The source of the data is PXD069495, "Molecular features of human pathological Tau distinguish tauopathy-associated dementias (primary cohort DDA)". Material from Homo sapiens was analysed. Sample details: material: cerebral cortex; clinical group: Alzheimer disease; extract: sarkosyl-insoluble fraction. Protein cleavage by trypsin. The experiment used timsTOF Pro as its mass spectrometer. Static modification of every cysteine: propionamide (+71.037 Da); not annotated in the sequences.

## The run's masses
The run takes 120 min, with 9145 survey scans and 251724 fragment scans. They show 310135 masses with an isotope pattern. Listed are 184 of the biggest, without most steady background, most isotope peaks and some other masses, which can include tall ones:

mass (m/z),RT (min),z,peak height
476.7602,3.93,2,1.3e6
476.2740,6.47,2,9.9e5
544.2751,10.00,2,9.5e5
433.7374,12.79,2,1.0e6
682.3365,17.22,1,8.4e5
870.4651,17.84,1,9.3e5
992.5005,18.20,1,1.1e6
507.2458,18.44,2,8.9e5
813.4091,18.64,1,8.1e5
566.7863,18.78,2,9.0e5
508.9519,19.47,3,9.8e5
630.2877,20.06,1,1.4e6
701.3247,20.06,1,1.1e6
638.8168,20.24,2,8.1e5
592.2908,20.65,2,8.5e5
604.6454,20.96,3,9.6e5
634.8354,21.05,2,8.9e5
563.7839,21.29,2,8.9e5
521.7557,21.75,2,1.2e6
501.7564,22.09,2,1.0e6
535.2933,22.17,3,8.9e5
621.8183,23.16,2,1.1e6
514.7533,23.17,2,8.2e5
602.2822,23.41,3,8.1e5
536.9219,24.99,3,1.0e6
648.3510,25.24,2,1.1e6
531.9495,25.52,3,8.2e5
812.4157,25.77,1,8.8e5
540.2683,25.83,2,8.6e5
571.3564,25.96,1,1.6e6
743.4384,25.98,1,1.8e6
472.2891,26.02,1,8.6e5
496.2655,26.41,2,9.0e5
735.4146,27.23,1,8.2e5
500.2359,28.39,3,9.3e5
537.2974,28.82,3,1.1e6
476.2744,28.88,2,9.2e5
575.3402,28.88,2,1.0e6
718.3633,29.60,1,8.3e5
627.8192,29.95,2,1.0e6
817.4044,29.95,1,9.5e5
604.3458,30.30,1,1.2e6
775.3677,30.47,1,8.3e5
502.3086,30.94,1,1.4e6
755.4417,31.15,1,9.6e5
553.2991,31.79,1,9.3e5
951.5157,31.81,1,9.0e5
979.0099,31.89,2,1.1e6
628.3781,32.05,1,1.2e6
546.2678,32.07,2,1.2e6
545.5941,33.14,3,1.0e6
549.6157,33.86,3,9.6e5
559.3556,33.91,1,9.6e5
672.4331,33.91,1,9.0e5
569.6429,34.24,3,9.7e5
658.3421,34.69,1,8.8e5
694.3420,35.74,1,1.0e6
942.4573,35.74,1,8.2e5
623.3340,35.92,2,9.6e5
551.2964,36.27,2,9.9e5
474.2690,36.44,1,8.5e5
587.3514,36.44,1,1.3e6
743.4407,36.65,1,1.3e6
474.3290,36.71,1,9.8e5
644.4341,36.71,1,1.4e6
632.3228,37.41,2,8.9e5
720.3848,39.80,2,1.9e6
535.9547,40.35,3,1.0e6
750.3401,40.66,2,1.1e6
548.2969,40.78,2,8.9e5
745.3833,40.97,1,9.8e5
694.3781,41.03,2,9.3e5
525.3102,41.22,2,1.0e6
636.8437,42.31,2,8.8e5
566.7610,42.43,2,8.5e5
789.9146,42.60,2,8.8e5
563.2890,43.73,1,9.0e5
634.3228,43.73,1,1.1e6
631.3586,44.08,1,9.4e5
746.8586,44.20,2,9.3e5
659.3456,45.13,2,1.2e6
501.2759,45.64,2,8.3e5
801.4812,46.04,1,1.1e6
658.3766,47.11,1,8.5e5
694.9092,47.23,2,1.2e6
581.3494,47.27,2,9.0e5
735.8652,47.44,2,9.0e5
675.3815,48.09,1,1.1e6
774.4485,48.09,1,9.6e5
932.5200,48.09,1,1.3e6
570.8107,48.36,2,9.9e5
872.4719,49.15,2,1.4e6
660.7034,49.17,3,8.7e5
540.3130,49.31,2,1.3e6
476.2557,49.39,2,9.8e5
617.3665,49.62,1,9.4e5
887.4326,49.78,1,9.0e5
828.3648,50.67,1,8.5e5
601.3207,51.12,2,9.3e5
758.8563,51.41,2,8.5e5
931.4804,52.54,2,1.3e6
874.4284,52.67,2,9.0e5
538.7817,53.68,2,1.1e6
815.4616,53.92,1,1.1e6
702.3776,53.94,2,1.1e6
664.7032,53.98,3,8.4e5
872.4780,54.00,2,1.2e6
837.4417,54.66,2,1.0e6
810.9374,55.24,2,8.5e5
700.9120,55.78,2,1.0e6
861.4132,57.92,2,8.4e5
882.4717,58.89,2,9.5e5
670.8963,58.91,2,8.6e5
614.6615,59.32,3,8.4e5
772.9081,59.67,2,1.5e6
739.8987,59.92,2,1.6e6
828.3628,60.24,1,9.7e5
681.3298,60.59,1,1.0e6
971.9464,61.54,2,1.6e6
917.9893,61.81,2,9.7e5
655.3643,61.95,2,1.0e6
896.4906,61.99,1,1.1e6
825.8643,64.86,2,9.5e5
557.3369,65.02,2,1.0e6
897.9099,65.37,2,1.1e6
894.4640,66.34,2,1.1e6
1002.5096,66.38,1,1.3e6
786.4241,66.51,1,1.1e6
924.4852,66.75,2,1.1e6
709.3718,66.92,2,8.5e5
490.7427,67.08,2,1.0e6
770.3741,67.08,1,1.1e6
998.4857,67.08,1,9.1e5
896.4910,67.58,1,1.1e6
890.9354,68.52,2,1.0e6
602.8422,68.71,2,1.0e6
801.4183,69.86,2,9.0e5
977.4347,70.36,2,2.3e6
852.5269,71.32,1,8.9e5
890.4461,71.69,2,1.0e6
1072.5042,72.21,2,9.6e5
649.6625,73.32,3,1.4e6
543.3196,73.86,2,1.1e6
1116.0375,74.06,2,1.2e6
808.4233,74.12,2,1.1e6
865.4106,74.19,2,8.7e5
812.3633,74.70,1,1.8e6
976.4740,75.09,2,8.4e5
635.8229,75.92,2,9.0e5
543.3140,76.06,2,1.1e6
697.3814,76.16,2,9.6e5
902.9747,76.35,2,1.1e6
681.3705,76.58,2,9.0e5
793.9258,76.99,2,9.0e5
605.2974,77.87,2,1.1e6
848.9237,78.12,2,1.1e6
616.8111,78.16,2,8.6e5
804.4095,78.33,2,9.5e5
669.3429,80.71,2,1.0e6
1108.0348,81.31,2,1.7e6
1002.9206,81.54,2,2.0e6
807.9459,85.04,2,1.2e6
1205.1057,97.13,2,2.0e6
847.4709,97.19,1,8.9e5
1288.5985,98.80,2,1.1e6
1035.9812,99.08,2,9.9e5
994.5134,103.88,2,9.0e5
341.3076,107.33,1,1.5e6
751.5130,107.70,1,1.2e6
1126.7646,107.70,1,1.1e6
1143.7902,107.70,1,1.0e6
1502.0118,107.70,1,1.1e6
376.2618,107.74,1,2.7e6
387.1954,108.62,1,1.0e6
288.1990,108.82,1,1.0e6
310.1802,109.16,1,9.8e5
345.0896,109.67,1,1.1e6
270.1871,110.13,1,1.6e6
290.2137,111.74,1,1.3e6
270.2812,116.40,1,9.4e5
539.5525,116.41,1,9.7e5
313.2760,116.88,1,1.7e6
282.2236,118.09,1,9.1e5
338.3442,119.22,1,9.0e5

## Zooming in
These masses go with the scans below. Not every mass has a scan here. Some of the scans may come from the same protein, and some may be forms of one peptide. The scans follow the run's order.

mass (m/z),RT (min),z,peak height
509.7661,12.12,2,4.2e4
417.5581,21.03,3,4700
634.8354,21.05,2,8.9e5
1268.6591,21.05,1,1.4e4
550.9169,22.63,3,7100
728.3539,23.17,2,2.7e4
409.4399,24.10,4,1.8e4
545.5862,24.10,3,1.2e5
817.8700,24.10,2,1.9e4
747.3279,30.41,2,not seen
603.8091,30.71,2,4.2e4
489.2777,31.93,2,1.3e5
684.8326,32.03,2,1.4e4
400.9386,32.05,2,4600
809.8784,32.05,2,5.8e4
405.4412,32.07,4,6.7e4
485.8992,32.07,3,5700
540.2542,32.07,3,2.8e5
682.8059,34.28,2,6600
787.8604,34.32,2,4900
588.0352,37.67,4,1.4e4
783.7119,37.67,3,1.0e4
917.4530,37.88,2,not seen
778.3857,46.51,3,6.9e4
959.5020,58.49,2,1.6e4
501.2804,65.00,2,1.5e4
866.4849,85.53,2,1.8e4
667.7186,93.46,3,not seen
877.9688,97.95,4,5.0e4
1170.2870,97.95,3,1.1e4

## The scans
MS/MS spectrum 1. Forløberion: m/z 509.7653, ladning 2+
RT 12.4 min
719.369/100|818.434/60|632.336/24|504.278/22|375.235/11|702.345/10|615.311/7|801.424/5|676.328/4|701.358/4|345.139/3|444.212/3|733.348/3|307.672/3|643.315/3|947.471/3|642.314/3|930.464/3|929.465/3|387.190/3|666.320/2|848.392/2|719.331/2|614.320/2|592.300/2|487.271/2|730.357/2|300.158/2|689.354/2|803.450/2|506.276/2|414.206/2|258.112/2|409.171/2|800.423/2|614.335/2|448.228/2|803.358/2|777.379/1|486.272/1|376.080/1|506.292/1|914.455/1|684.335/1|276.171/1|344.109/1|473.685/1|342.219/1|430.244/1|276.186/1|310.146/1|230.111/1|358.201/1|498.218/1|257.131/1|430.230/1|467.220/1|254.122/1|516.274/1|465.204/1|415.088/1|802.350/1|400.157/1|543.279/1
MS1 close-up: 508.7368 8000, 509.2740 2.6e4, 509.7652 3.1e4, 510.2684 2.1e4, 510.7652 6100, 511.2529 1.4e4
Labelled peaks: 276.171 y2 +TR, 375.235 y3 +V, 504.278 y4 +E, 632.336 y5 +Q, 719.369 y6 +S, 818.434 y7 +V, 947.471 y8 +E, 300.158 b3 +AEV, 387.190 b4 +S, 486.272 y4-H2O, 614.320 y5-H2O, 615.311 y5-NH3, 307.672 y5-H2O++, 701.358 y6-H2O, 702.345 y6-NH3, 800.423 y7-H2O, 801.424 y7-NH3, 929.465 y8-H2O, 930.464 y8-NH3, 498.218 b5-NH3, 345.139 SQE internal, 444.212 EVSQ internal
Putative peptide: AEVSQEVTR (99%)

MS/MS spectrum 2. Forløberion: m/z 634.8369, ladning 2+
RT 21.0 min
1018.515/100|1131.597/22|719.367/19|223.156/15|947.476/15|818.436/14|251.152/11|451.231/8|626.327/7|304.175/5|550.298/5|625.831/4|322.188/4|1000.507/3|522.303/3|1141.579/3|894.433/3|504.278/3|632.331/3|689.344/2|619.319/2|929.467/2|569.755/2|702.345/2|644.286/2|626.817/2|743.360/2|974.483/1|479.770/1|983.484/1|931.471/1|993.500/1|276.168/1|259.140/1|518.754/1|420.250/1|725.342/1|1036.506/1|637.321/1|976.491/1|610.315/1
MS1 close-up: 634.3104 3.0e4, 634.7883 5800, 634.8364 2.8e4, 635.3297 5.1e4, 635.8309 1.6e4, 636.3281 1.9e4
Against scan 1, this peptide measures about 250.14 Da heavier. Recurring here: that scan's y2, y4, y5, y6, y7 and y8. Shifted by that mass: scan 1's b3 to 550.298 (b5 here).
Labelled peaks: 276.168 y2 +TR, 504.278 y4 +EV, 632.331 y5 +Q, 719.367 y6 +S, 818.436 y7 +V, 947.476 y8 +E, 1018.515 y9 +A, 1131.597 y10 +I, 251.152 b2 +HI, 322.188 b3 +A, 451.231 b4 +E, 550.298 b5 +V, 894.433 b8 +SQE, 993.500 b9 +V, 259.140 y2-NH3, 702.345 y6-NH3, 929.467 y8-H2O, 1000.507 y9-H2O, 304.175 b3-H2O, 619.319 b6-H2O, 223.156 a2, 522.303 a5, 625.831 precursor-H2O++, 626.327 precursor-NH3++
Putative peptide: HIAEVSQEVTR (99%)

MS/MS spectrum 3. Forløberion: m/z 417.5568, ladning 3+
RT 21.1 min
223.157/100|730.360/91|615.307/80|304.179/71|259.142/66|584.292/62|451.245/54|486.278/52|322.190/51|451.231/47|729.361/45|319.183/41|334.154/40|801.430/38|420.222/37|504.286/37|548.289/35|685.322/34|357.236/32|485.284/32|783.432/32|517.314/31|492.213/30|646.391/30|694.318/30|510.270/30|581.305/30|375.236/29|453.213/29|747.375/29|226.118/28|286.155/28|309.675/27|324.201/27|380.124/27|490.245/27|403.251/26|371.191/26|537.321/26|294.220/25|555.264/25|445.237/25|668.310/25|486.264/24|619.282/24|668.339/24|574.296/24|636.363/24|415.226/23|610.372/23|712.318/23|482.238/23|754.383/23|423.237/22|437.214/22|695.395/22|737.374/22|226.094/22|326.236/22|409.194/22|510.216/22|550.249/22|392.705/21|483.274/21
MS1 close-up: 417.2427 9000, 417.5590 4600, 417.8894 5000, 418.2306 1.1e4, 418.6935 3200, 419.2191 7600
Labelled peaks: none
Putative peptide: none found

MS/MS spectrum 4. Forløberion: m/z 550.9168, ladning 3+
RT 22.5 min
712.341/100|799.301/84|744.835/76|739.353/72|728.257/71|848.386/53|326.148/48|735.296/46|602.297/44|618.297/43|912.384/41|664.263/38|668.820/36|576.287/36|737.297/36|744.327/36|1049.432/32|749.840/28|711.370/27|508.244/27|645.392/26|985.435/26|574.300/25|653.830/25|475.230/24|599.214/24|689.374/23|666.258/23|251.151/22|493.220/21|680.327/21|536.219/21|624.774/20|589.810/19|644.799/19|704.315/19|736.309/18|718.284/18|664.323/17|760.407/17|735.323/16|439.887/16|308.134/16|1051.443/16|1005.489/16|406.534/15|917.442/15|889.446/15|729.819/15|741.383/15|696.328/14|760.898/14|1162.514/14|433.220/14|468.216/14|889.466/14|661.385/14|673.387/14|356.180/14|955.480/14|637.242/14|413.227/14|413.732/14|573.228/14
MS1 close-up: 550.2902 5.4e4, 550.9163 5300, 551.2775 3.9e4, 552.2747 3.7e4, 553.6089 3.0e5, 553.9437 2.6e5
Labelled peaks: 599.214 y4, 728.257 y5 +E, 799.301 y6 +A, 912.384 y7 +L, 1049.432 y8 +H, 1162.514 y9 +L, 744.327 y12++ +STH, 602.297 b5, 739.353 b6 +H, 735.323 y12-H2O++, 574.300 a5, 308.134 STH-H2O internal, 326.148 STH internal
Putative peptide: YSTHLHLAEDCM(diox)K (90%)

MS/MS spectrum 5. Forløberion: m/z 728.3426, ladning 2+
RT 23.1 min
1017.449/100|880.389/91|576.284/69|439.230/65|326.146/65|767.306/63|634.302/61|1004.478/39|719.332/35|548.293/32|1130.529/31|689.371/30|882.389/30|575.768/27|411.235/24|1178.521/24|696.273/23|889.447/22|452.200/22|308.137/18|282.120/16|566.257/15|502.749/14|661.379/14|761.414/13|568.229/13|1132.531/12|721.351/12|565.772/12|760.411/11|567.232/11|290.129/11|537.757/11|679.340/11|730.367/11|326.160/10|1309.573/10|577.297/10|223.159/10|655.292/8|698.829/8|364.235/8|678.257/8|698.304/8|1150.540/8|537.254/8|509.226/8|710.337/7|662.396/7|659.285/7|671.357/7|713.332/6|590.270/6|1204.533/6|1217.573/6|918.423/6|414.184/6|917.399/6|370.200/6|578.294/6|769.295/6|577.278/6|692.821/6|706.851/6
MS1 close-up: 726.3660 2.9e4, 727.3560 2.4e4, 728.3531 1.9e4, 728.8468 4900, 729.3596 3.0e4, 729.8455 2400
Labelled peaks: 452.200 y3 +CMK, 567.232 y4 +D, 696.273 y5 +E, 767.306 y6 +A, 880.389 y7 +L, 1017.449 y8 +H, 509.226 y8++, 1130.529 y9 +L, 565.772 y9++, 634.302 y10++ +H, 326.146 b3 +STH, 439.230 b4 +L, 576.284 b5 +H, 689.371 b6 +L, 760.411 b7 +A, 889.447 b8 +E, 1004.478 b9 +D, 502.749 b9++, 1178.521 b10 +C, 1309.573 b11 +M, 655.292 b11++, 678.257 y5-H2O, 308.137 b3-H2O, 671.357 b6-H2O, 411.235 a4, 548.293 a5, 661.379 a6, 719.332 precursor-H2O++, 364.235 LHL internal
Putative peptide: STHLHLAEDCMK (99%)

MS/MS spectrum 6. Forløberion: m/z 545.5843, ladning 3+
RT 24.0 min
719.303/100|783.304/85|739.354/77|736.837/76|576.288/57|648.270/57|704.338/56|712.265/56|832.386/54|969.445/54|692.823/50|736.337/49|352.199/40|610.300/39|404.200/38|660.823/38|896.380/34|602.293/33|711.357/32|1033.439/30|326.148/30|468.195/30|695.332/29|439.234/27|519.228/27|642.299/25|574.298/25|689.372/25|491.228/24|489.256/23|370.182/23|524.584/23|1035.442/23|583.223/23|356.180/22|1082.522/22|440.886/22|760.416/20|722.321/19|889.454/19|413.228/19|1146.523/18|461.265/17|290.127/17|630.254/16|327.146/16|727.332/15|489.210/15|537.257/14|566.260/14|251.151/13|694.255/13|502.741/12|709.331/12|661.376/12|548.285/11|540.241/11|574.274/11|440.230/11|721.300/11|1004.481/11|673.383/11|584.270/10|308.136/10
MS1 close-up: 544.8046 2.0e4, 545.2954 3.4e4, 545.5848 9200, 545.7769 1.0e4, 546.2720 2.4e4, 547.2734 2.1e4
Compared with scan 4, this peptide measures about 16.00 Da lighter. The peaks in common include that scan's b5 and b6. Moved by the same mass: that scan's y4 to 583.223, y5 to 712.265, y6 to 783.304, y7 to 896.380, y8 to 1033.439.
Labelled peaks: 468.195 y3 +CM(ox)K, 583.223 y4 +D, 712.265 y5 +E, 783.304 y6 +A, 896.380 y7 +L, 1033.439 y8 +H, 1146.523 y9 +L, 642.299 y10++ +H, 692.823 y11++ +T, 736.337 y12++ +S, 491.228 y12+++, 489.210 b4, 602.293 b5 +L, 739.354 b6 +H, 370.182 b6++, 584.270 b10++, 404.200 y3-CH4SO, 648.270 y5-CH4SO, 694.255 y5-H2O, 719.303 y6-CH4SO, 832.386 y7-CH4SO, 969.445 y8-CH4SO, 610.300 y10-CH4SO++, 660.823 y11-CH4SO++, 704.338 y12-CH4SO++, 727.332 y12-H2O++, 574.298 a5, 711.357 a6, 308.136 STH-H2O internal, 326.148 STH internal, 352.199 THL internal, 439.234 STHL internal, 489.256 THLH internal, 736.837 y12++ iso1
Putative peptide: YSTHLHLAEDCM(ox)K (99%)

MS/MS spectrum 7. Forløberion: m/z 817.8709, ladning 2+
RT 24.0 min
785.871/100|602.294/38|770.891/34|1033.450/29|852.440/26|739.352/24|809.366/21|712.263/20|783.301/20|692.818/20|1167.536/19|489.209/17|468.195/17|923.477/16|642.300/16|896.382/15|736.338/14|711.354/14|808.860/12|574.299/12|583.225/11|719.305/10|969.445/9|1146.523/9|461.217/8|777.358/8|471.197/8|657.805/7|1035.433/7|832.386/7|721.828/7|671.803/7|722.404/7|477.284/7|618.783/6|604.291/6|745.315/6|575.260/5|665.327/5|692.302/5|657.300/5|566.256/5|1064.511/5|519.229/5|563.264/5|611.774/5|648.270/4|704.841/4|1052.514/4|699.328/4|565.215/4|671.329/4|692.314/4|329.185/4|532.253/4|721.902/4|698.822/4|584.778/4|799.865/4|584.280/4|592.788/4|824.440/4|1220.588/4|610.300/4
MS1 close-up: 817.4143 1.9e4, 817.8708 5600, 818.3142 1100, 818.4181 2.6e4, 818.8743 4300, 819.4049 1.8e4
Same neutral mass as scan 6, in a different charge state and at about the same time. Shared peaks include scan 6's y5, y6, y7, y8, y9, y10++, y11++ and y12++.
Labelled peaks: 468.195 y3 +CM(ox)K, 583.225 y4 +D, 712.263 y5 +E, 783.301 y6 +A, 896.382 y7 +L, 1033.450 y8 +H, 1146.523 y9 +L, 642.300 y10++ +H, 692.818 y11++ +T, 736.338 y12++ +S, 489.209 b4, 602.294 b5 +L, 739.352 b6 +H, 852.440 b7 +L, 923.477 b8 +A, 1052.514 b9 +E, 1167.536 b10 +D, 584.280 b10++, 565.215 y4-H2O, 648.270 y5-CH4SO, 719.305 y6-CH4SO, 832.386 y7-CH4SO, 969.445 y8-CH4SO, 610.300 y10-CH4SO++, 471.197 b4-H2O, 575.260 b10-H2O++, 461.217 a4, 574.299 a5, 711.354 a6, 824.440 a7, 785.871 precursor-CH4SO++, 808.860 precursor-H2O++, 809.366 precursor-NH3++, 584.778 b10++ iso1
Putative peptide: YSTHLHLAEDCM(ox)K (99%)

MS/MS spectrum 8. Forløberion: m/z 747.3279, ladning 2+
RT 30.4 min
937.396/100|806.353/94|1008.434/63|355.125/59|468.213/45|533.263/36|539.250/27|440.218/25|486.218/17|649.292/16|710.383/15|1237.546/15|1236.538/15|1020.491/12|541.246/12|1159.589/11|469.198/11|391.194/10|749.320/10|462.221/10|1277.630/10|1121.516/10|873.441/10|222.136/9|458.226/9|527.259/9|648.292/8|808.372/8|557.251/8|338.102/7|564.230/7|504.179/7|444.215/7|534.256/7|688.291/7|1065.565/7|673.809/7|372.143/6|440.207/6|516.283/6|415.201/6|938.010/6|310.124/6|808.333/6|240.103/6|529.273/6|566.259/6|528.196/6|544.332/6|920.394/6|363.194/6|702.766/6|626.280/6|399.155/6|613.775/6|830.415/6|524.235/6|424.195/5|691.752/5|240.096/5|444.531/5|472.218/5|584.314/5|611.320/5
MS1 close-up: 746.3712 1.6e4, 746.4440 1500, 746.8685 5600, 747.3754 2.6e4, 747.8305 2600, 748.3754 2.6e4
Labelled peaks: 462.221 y4, 533.263 y5 +A, 648.292 y6 +D, 749.320 y7 +T, 806.353 y8 +G, 937.396 y9 +M, 469.198 y9++, 1008.434 y10 +A, 1121.516 y11 +L, 1236.538 y12 +D, 486.218 b4, 557.251 b5 +A, 688.291 b6 +M, 444.215 y4-H2O, 673.809 y13-H2O++, 240.096 b2-H2O, 355.125 b3-H2O, 468.213 b4-H2O, 539.250 b5-H2O, 458.226 a4, 1237.546 y12 iso1
Putative peptide: EQDLAMGTDAEGEK (99%)

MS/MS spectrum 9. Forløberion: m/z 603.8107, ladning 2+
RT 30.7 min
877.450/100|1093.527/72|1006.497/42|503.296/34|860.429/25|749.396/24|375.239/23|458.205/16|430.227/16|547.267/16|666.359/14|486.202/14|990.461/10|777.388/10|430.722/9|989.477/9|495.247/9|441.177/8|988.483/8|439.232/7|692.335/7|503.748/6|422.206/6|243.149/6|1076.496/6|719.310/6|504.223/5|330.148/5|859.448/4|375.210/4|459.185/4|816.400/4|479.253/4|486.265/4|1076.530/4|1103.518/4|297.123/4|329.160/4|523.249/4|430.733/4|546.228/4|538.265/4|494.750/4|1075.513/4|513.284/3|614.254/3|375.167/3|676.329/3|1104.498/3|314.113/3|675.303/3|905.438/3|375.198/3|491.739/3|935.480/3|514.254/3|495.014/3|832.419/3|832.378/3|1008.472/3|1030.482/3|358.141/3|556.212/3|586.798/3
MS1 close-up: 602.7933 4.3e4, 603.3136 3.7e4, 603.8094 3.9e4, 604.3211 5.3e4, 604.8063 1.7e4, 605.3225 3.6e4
Labelled peaks: 375.239 y3 +LSR, 503.296 y4 +Q, 666.359 y5 +Y, 749.396 y6 +T(-h2o), 375.198 y6++, 877.450 y7 +Q, 439.232 y7++, 1006.497 y8 +E, 503.748 y8++, 1093.527 y9 +S, 547.267 y9++, 832.378 b7, 486.265 y4-NH3, 859.448 y7-H2O, 860.429 y7-NH3, 430.227 y7-H2O++, 430.722 y7-NH3++, 988.483 y8-H2O, 989.477 y8-NH3, 494.750 y8-H2O++, 495.247 y8-NH3++, 1075.513 y9-H2O, 1076.496 y9-NH3, 538.265 y9-H2O++, 523.249 b5-H2O, 375.167 QT(-h2o)Y internal
Putative peptide: ISEQT(-h2o)YQLSR (90%)

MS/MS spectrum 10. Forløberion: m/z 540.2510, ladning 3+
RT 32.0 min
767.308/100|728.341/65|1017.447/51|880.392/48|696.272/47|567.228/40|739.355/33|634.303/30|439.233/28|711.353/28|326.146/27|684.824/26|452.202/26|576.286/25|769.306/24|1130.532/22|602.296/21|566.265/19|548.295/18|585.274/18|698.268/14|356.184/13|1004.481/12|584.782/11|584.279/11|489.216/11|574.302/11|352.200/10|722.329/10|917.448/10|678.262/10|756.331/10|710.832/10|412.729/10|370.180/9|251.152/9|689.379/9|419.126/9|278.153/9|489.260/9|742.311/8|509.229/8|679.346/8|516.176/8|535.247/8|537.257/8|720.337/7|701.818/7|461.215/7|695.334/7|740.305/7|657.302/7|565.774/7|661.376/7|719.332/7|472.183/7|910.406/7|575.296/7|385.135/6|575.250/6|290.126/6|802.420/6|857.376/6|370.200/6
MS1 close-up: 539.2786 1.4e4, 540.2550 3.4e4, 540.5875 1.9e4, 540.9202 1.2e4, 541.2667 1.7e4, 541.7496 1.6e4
Against scan 7, this peptide measures about 16.00 Da lighter. The peaks in common include scan 7's b4, b5, b6 and b10++. Moved by the same mass: that scan's y3 to 452.202, y4 to 567.228, y5 to 696.272, y6 to 767.308, y7 to 880.392.
Labelled peaks: 278.153 y2 +MK, 452.202 y3 +C, 567.228 y4 +D, 696.272 y5 +E, 767.308 y6 +A, 880.392 y7 +L, 1017.447 y8 +H, 509.229 y8++, 1130.532 y9 +L, 565.774 y9++, 634.303 y10++ +H, 684.824 y11++ +T, 728.341 y12++ +S, 489.216 b4, 602.296 b5 +L, 739.355 b6 +H, 370.180 b6++, 584.279 b10++, 678.262 y5-H2O, 719.332 y12-H2O++, 461.215 a4, 574.302 a5, 251.152 HL internal, 326.146 STH internal, 352.200 THL internal, 419.126 EDC internal, 439.233 STHL internal, 489.260 THLH internal, 584.782 b10++ iso1
Putative peptide: YSTHLHLAEDCMK (99%)

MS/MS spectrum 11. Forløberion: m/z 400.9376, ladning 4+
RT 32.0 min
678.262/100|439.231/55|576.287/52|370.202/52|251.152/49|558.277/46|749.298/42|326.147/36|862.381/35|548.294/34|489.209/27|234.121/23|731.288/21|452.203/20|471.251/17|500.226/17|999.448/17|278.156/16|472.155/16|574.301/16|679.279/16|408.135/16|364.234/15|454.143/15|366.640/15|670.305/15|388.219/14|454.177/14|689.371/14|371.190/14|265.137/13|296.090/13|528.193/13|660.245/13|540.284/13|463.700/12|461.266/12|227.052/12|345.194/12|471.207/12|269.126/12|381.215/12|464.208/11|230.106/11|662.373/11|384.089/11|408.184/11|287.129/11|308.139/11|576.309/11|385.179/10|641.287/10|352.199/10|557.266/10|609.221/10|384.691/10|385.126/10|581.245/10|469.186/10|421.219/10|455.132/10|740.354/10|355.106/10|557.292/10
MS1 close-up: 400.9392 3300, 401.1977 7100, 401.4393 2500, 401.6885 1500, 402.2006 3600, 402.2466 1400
Compared with scan 10, the neutral mass is about 18.01 Da lighter. Shared peaks include scan 10's b4, y2 and y3. Shifted by that mass, divided by the ion's charge: scan 10's y5 to 678.262, y6 to 749.298, y7 to 862.381, y8 to 999.448, y8++ to 500.226.
Labelled peaks: 278.156 y2 +MK, 452.203 y3 +C, 678.262 y5 +ED(-h2o), 749.298 y6 +A, 862.381 y7 +L, 999.448 y8 +H, 500.226 y8++, 489.209 b4, 660.245 y5-H2O, 731.288 y6-H2O, 366.640 y6-NH3++, 471.207 b4-H2O, 308.139 STH-H2O internal, 326.147 STH internal, 352.199 THL internal, 364.234 LHL internal, 439.231 STHL internal, 472.155 AED(-h2o)C internal
Putative peptide: YSTHLHLAED(-h2o)CMK (50%) or YSTHLHLAE(-h2o)DCMK (35%)

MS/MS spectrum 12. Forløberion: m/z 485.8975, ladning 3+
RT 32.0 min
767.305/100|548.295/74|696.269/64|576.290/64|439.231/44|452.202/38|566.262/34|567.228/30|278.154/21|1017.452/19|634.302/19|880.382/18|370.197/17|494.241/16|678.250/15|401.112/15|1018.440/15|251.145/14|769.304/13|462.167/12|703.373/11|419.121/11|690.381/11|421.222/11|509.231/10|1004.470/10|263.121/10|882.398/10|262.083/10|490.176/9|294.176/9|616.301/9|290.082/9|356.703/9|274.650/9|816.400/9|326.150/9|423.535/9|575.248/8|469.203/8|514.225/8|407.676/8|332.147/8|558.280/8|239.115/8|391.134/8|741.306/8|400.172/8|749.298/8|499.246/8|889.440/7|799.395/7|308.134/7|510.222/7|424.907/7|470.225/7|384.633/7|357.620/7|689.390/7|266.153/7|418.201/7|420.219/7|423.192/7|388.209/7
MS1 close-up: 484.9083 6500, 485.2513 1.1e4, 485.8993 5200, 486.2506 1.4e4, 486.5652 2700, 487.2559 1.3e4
The same neutral mass as scan 5, at another charge, but 9 min later. Shared peaks include that scan's y3, y4, y5, y6, y7, y8, y8++ and y10++.
Labelled peaks: 278.154 y2 +MK, 452.202 y3 +C, 567.228 y4 +D, 696.269 y5 +E, 767.305 y6 +A, 880.382 y7 +L, 1017.452 y8 +H, 509.231 y8++, 634.302 y10++ +HL, 326.150 b3 +STH, 439.231 b4 +L, 576.290 b5 +H, 889.440 b8 +LAE, 1004.470 b9 +D, 678.250 y5-H2O, 749.298 y6-H2O, 308.134 b3-H2O, 421.222 b4-H2O, 558.280 b5-H2O, 548.295 a5, 239.115 TH internal, 290.082 DC internal, 388.209 HLH internal, 401.112 EDC-H2O internal, 419.121 EDC internal
Putative peptide: STHLHLAEDCMK (99%)

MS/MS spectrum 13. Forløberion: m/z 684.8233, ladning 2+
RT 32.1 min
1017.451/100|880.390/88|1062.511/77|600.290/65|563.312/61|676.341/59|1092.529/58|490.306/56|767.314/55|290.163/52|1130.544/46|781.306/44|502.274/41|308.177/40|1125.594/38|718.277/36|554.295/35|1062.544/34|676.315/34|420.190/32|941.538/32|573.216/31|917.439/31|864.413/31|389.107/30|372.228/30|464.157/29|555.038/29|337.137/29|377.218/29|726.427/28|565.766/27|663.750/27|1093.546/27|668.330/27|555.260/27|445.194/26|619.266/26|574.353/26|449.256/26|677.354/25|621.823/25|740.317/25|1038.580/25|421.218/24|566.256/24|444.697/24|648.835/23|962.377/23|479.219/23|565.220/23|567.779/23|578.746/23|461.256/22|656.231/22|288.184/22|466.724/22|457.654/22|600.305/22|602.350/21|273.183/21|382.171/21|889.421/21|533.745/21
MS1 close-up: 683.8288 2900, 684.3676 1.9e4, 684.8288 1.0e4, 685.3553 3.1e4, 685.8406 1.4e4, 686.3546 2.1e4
Relative to scan 5, the neutral mass is about 87.04 Da lighter. The peaks in common include scan 5's y6, y7, y8, y9 and y9++. Shifted by that mass: that scan's b9 to 917.439 (b8 here).
Labelled peaks: 767.314 y6, 880.390 y7 +L, 1017.451 y8 +H, 1130.544 y9 +L, 565.766 y9++, 602.350 b5, 917.439 b8 +AED, 676.315 precursor-NH3++
Putative peptide: THLHLAEDCMK (98%)

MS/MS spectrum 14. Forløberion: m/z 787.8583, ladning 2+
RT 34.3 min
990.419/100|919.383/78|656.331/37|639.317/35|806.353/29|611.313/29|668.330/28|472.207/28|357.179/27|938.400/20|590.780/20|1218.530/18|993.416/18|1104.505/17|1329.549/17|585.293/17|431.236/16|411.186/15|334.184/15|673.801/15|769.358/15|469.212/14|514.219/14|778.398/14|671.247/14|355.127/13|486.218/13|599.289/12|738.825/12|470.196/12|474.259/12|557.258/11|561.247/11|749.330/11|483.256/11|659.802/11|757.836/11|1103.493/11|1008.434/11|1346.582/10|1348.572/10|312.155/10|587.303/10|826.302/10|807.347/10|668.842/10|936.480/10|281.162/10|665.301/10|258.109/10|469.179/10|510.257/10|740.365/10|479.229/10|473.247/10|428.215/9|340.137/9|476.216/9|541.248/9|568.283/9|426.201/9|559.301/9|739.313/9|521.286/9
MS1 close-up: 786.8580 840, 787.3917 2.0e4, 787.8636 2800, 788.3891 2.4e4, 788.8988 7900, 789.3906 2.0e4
Labelled peaks: none
Putative peptide: none found

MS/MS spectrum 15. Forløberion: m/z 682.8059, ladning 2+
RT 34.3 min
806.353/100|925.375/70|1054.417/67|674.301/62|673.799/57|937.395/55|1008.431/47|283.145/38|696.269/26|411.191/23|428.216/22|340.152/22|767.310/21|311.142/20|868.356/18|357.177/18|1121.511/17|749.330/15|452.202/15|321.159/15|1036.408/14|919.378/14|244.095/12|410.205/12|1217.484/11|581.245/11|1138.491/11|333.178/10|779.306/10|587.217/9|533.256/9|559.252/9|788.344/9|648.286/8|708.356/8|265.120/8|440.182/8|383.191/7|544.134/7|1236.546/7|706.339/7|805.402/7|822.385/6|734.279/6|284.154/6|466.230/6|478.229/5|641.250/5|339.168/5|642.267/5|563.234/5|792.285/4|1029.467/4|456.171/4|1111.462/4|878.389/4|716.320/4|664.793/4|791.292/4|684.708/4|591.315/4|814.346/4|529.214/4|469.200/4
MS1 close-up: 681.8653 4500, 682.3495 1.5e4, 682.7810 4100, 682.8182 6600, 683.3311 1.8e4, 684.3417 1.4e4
Against scan 8, this peptide measures about 129.04 Da lighter. Recurring here: scan 8's y6, y7, y8, y9, y9++, y10, y11 and y12. Moved by the same mass: scan 8's b4 to 357.177 (b3 here), b5 to 428.216 (b4 here), b6 to 559.252 (b5 here), y4 to 333.178 (y3 here).
Labelled peaks: 333.178 y3 +GEK, 533.256 y5 +AE, 648.286 y6 +D, 749.330 y7 +T, 806.353 y8 +G, 937.395 y9 +M, 469.200 y9++, 1008.431 y10 +A, 1121.511 y11 +L, 1236.546 y12 +D, 244.095 b2 +QD, 357.177 b3 +L, 428.216 b4 +A, 559.252 b5 +M, 788.344 y8-H2O, 919.378 y9-H2O, 339.168 b3-H2O, 340.152 b3-NH3, 410.205 b4-H2O, 411.191 b4-NH3, 814.346 b8-H2O, 673.799 precursor-H2O++, 674.301 precursor-H2O++ iso1
Putative peptide: QDLAMGTDAEGEK (99%)

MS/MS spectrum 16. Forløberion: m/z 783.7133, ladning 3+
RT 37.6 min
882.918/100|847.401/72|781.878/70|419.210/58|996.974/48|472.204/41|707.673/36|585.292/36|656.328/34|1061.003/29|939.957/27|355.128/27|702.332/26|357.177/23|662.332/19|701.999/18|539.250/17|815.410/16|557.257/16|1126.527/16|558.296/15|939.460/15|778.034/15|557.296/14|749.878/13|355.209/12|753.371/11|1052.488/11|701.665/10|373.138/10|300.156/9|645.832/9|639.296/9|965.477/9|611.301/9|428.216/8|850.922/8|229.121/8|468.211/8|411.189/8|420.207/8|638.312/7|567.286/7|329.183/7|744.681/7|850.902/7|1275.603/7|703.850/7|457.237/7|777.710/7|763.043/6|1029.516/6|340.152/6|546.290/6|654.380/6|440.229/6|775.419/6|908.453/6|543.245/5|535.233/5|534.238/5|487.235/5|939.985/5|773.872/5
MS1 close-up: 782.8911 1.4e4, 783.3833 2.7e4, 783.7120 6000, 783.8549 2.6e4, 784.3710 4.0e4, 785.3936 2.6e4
Labelled peaks: 419.210 y3 +PM(ox)R, 534.238 y4 +D, 662.332 y5 +K, 775.419 y6 +I, 753.371 y13++, 781.878 y14++ +G, 847.401 y15++ +M, 882.918 y16++ +A, 939.460 y17++ +L, 996.974 y18++ +D, 1061.003 y19++ +Q, 707.673 y19+++, 229.121 b2 +VE, 357.177 b3 +Q, 472.204 b4 +D, 585.292 b5 +L, 656.328 b6 +A, 908.453 b17++, 355.209 y3-CH4SO, 749.878 y14-CH4SO++, 850.922 y16-CH4SO++, 1052.488 y19-NH3++, 340.152 b3-NH3, 567.286 b5-H2O, 638.312 b6-H2O, 639.296 b6-NH3, 329.183 a3, 557.296 a5, 777.710 precursor-H2O+++, 778.034 precursor-NH3+++, 300.156 DLA internal, 355.128 EQD-H2O internal, 373.138 EQD internal, 428.216 QDLA internal, 939.957 y17++ iso1
Putative peptide: VEQDLAMGTDAEGEKIKDPM(ox)R (99%)

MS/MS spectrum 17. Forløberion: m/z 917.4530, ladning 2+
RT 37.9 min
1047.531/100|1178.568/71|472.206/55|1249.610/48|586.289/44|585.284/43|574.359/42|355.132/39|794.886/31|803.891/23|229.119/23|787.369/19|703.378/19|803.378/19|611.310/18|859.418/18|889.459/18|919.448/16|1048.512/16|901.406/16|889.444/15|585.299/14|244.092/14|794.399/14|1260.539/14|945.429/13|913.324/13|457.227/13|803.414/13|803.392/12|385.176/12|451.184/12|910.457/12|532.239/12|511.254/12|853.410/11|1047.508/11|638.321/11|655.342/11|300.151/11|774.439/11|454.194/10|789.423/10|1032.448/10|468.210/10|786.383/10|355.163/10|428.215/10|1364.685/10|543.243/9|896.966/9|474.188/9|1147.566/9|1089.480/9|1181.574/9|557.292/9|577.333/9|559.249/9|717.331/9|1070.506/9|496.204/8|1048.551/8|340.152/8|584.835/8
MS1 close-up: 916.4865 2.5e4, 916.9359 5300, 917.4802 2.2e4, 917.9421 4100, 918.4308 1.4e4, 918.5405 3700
Relative to scan 16, this peptide measures about 515.23 Da lighter. Recurring here: scan 16's b2, b4 and b5. Moved by the same mass, divided by the ion's charge: scan 16's y19++ to 803.392 (y15++ here).
Labelled peaks: 574.359 y5, 774.439 y7 +AE, 889.459 y8 +D, 1047.531 y10 +GT, 1178.568 y11 +M, 1249.610 y12 +A, 803.392 y15++ +QDL, 229.119 b2 +VE, 472.206 b4 +QD, 585.284 b5 +L, 787.369 b7 +AM, 945.429 b9 +GT, 1260.539 b12 +DAE, 794.399 y15-H2O++, 794.886 y15-NH3++, 859.418 y16-NH3++, 340.152 b3-NH3, 454.194 b4-H2O, 638.321 b6-H2O, 557.292 a5, 244.092 QD internal, 428.215 QDLA internal, 803.891 y15++ iso1
Putative peptide: VEQDLAMGTDAEGEKIK (99%)

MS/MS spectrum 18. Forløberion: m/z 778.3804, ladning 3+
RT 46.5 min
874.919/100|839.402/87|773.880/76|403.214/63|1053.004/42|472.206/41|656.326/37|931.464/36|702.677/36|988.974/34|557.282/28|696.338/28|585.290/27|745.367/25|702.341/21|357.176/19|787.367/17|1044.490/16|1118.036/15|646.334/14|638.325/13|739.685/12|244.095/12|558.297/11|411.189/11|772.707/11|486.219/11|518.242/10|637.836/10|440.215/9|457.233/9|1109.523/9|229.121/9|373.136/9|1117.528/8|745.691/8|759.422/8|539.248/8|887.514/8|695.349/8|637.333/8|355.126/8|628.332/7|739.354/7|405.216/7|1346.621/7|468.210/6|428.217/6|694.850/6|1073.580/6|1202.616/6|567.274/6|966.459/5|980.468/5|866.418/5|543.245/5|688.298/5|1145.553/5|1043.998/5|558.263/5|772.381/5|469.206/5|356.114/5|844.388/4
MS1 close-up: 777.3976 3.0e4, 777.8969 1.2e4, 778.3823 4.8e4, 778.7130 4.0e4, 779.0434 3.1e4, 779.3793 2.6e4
Compared with scan 16, the neutral mass is about 16.00 Da lighter. Shared peaks include scan 16's b2, b3, b4, b5 and b6. Moved by the same mass, divided by the ion's charge: scan 16's y3 to 403.214, y4 to 518.242, y5 to 646.334, y6 to 759.422, y13++ to 745.367.
Labelled peaks: 403.214 y3 +PMR, 518.242 y4 +D, 646.334 y5 +K, 759.422 y6 +I, 887.514 y7 +K, 1073.580 y9 +GE, 1202.616 y10 +E, 637.333 y11++ +A, 694.850 y12++ +D, 745.367 y13++ +T, 773.880 y14++ +G, 839.402 y15++ +M, 874.919 y16++ +A, 931.464 y17++ +L, 988.974 y18++ +D, 1053.004 y19++ +Q, 702.341 y19+++, 1117.528 y20++ +E, 229.121 b2 +VE, 357.176 b3 +Q, 472.206 b4 +D, 585.290 b5 +L, 656.326 b6 +A, 787.367 b7 +M, 844.388 b8 +G, 628.332 y5-H2O, 980.468 y18-NH3++, 1043.998 y19-H2O++, 1044.490 y19-NH3++, 567.274 b5-H2O, 772.381 precursor-H2O+++, 772.707 precursor-NH3+++, 244.095 QD internal, 355.126 EQD-H2O internal, 373.136 EQD internal, 428.217 QDLA internal, 486.219 EQDL internal, 637.836 y11++ iso1, 695.349 y12++ iso1, 702.677 y19+++ iso1, 1118.036 y20++ iso1
Putative peptide: VEQDLAMGTDAEGEKIKDPMR (99%)

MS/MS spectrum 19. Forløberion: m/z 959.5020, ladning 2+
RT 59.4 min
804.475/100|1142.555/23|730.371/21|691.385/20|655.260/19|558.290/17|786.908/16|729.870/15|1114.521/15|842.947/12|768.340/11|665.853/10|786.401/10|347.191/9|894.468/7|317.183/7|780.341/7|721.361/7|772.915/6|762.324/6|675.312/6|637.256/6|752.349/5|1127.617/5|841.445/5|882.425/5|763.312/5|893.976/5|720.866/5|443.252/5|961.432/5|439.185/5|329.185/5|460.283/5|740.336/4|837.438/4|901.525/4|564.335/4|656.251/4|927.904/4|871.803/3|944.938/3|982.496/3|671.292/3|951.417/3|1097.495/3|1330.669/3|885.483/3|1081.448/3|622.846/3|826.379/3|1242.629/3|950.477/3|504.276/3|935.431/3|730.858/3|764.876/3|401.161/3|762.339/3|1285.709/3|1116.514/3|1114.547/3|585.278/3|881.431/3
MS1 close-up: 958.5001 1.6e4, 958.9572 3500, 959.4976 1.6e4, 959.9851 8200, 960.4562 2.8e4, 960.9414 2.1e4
Labelled peaks: 347.191 y3 +ITN, 460.283 y4 +I, 1114.521 y10, 691.385 b6, 804.475 b7 +I, 901.525 b8 +P, 1127.617 b10 +PE, 1242.629 b11 +D, 729.870 b13++ +SE, 786.401 b14++ +I, 842.947 b15++ +I, 329.185 y3-H2O, 443.252 y4-NH3, 1097.495 y10-NH3, 720.866 b13-H2O++, 721.361 b13-NH3++, 950.477 precursor-H2O++, 730.371 b13++ iso1, 786.908 b14++ iso1
Putative peptide: LIQHAQIPPEDSEIITN (99%)

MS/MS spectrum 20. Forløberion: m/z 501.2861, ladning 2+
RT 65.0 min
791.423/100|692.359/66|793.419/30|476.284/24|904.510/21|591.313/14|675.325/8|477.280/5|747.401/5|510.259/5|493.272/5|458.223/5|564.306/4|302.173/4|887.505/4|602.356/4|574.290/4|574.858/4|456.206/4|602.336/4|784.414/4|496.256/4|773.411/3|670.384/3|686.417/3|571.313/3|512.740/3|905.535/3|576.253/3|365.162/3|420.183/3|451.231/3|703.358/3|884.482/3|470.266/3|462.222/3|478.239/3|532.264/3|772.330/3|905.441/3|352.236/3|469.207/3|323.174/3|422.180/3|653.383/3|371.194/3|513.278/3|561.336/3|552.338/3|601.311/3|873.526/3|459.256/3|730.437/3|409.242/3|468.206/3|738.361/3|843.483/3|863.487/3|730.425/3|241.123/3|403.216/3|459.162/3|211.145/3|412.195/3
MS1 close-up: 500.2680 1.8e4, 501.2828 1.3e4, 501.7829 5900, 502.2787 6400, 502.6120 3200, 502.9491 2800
Labelled peaks: 476.284 y4, 591.313 y5 +D, 692.359 y6 +T, 791.423 y7 +V, 904.510 y8 +I, 211.145 b2 +PI, 459.256 y4-NH3, 574.290 y5-NH3, 675.325 y6-NH3, 773.411 y7-H2O, 302.173 STL internal
Putative peptide: PIVTDSTLR (99%)

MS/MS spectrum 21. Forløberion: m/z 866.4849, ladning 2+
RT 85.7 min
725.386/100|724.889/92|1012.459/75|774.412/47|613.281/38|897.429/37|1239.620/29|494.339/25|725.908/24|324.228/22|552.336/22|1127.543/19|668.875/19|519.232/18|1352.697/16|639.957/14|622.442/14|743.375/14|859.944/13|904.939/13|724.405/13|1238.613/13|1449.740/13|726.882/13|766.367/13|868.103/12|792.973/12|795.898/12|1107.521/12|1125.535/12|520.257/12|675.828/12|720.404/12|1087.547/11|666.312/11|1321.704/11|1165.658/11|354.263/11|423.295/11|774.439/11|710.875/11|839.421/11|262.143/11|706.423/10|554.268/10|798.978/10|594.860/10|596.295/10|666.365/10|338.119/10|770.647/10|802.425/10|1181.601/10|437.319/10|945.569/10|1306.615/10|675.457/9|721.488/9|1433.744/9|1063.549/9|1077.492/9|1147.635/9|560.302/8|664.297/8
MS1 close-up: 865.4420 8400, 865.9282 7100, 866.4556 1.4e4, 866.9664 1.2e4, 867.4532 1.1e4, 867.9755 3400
Labelled peaks: 262.143 y2 +DK, 613.281 y5 +STY, 897.429 y8 +ANV, 1012.459 y9 +D, 1125.535 y10 +L, 1238.613 y11 +L, 724.889 y13++ +PI, 774.412 y14++ +V, 494.339 b5, 1107.521 y10-H2O, 554.268 y10-H2O++, 324.228 PIL internal, 423.295 IVPI internal, 552.336 PILLD internal, 725.386 y13++ iso1
Putative peptide: AIVPILLDANVSTYDK (99%)

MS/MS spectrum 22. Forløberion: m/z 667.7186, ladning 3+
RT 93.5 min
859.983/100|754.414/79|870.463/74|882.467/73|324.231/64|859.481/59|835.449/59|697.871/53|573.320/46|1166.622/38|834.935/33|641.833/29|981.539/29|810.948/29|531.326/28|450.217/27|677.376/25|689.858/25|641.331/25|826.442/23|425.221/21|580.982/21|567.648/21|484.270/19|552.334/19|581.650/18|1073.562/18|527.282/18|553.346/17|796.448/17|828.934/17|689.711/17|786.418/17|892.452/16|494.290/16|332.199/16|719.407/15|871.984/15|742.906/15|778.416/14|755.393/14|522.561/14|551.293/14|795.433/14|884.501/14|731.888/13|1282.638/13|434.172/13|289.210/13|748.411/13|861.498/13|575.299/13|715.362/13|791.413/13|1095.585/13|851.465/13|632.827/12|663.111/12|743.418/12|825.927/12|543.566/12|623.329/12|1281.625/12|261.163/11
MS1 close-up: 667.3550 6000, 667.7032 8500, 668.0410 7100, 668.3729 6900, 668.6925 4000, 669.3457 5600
Compared with scan 21, the neutral mass is about 269.18 Da heavier. Moved by the same mass, divided by the ion's charge: scan 21's y2 to 531.326 (y4 here), y5 to 882.467 (y7 here), y8 to 1166.622 (y10 here), y13++ to 859.481 (y15++ here).
Labelled peaks: 531.326 y4, 795.433 y6 +TY, 882.467 y7 +S, 981.539 y8 +V, 1095.585 y9 +N, 1166.622 y10 +A, 641.331 y11++ +D, 697.871 y12++ +L, 754.414 y13++ +L, 810.948 y14++ +I, 859.481 y15++ +P, 573.320 y15+++, 778.416 y6-NH3, 575.299 y10-NH3++, 324.231 PIL internal, 641.833 y11++ iso1, 859.983 y15++ iso1
Putative peptide: AIVPILLDANVSTYDKIR (99%)

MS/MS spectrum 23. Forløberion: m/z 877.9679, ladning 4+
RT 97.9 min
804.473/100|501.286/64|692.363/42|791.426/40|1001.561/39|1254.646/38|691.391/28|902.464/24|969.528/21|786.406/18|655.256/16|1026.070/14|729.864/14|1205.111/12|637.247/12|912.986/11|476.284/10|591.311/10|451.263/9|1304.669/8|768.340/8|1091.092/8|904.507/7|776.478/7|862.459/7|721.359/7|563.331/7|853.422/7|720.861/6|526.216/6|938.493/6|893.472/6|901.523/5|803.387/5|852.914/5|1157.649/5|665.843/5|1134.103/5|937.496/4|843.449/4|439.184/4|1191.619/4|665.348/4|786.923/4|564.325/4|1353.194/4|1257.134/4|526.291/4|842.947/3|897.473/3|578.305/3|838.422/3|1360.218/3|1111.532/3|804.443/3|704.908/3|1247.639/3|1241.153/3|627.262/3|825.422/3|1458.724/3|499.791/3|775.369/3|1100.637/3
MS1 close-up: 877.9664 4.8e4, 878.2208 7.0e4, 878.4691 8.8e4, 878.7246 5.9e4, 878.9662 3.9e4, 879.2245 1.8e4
Compared with scan 19, this peptide measures about 1590.85 Da heavier. Shared peaks include that scan's b6, b7, b8, b13++, b14++ and b15++.
Labelled peaks: 476.284 y4, 591.311 y5 +D, 692.363 y6 +T, 791.426 y7 +V, 904.507 y8 +I, 1001.561 y9 +P, 501.286 y9++, 1100.637 y10 +V, 1157.649 y11 +G, 862.459 y16++, 912.986 y17++ +T, 969.528 y18++ +I, 1026.070 y19++ +I, 1134.103 y21++ +SE, 1191.619 y22++ +D, 1304.669 y24++ +PE, 1353.194 y25++ +P, 902.464 y25+++, 563.331 b5, 691.391 b6 +Q, 804.473 b7 +I, 901.523 b8 +P, 451.263 b8++, 499.791 b9++ +P, 665.348 b12++ +EDS, 1458.724 b13 +E, 729.864 b13++, 786.406 b14++ +I, 842.947 b15++ +I, 893.472 b16++ +T, 1205.111 b22++, 1254.646 b23++ +V, 1247.639 y23-NH3++, 720.861 b13-H2O++, 721.359 b13-NH3++, 776.478 a7, 439.184 PPED internal, 526.216 PPEDS internal, 655.256 PPEDSE internal, 665.843 b12++ iso1, 843.449 b15++ iso1
Putative peptide: LIQHAQIPPEDSEIITNMAHLGVPIVTDSTLR (99%)

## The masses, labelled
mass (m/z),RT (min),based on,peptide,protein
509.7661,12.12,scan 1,AEVSQEVTR,STXBP1
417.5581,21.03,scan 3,unknown,-
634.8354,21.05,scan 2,HIAEVSQEVTR,STXBP1
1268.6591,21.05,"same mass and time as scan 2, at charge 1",HIAEVSQEVTR,STXBP1
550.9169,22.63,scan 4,YSTHLHLAEDCM(diox)K,STXBP1
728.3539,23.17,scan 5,STHLHLAEDCMK,STXBP1
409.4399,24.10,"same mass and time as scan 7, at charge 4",YSTHLHLAEDCM(ox)K,STXBP1
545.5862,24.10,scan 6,YSTHLHLAEDCM(ox)K,STXBP1
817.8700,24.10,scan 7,YSTHLHLAEDCM(ox)K,STXBP1
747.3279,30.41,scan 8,EQDLAMGTDAEGEK,STXBP1
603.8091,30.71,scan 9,ISEQT(-h2o)YQLSR,STXBP1
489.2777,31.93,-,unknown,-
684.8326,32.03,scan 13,THLHLAEDCMK,STXBP1
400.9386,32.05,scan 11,YSTHLHLAED(-h2o)CMK (site uncertain),STXBP1
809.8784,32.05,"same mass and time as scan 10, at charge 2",YSTHLHLAEDCMK,STXBP1
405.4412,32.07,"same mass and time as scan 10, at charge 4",YSTHLHLAEDCMK,STXBP1
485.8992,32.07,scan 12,STHLHLAEDCMK,STXBP1
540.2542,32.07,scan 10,YSTHLHLAEDCMK,STXBP1
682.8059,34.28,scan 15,QDLAMGTDAEGEK,STXBP1
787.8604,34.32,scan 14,unknown,-
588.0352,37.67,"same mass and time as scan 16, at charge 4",VEQDLAMGTDAEGEKIKDPM(ox)R,STXBP1
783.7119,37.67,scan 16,VEQDLAMGTDAEGEKIKDPM(ox)R,STXBP1
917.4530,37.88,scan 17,VEQDLAMGTDAEGEKIK,STXBP1
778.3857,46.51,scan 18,VEQDLAMGTDAEGEKIKDPMR,STXBP1
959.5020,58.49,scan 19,LIQHAQIPPEDSEIITN,STXBP1
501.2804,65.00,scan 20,PIVTDSTLR,STXBP1
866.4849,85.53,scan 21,AIVPILLDANVSTYDK,STXBP1
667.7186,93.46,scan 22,AIVPILLDANVSTYDKIR,STXBP1
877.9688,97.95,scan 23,LIQHAQIPPEDSEIITNMAHLGVPIVTDSTLR,STXBP1
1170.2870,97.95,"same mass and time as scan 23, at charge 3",LIQHAQIPPEDSEIITNMAHLGVPIVTDSTLR,STXBP1

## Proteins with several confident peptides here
- Scans 1, 2, 4, 5, 6, 7, 8, 9, 10, 11, 12, 13, 15, 16, 17, 18, 19, 20, 21, 22 and 23: 15 peptides of Syntaxin-binding protein 1 (STXBP1, P61764). These scans cover residues 295-305, 344-356, 368-406, 426-457 and 468-477 of its 594 residues.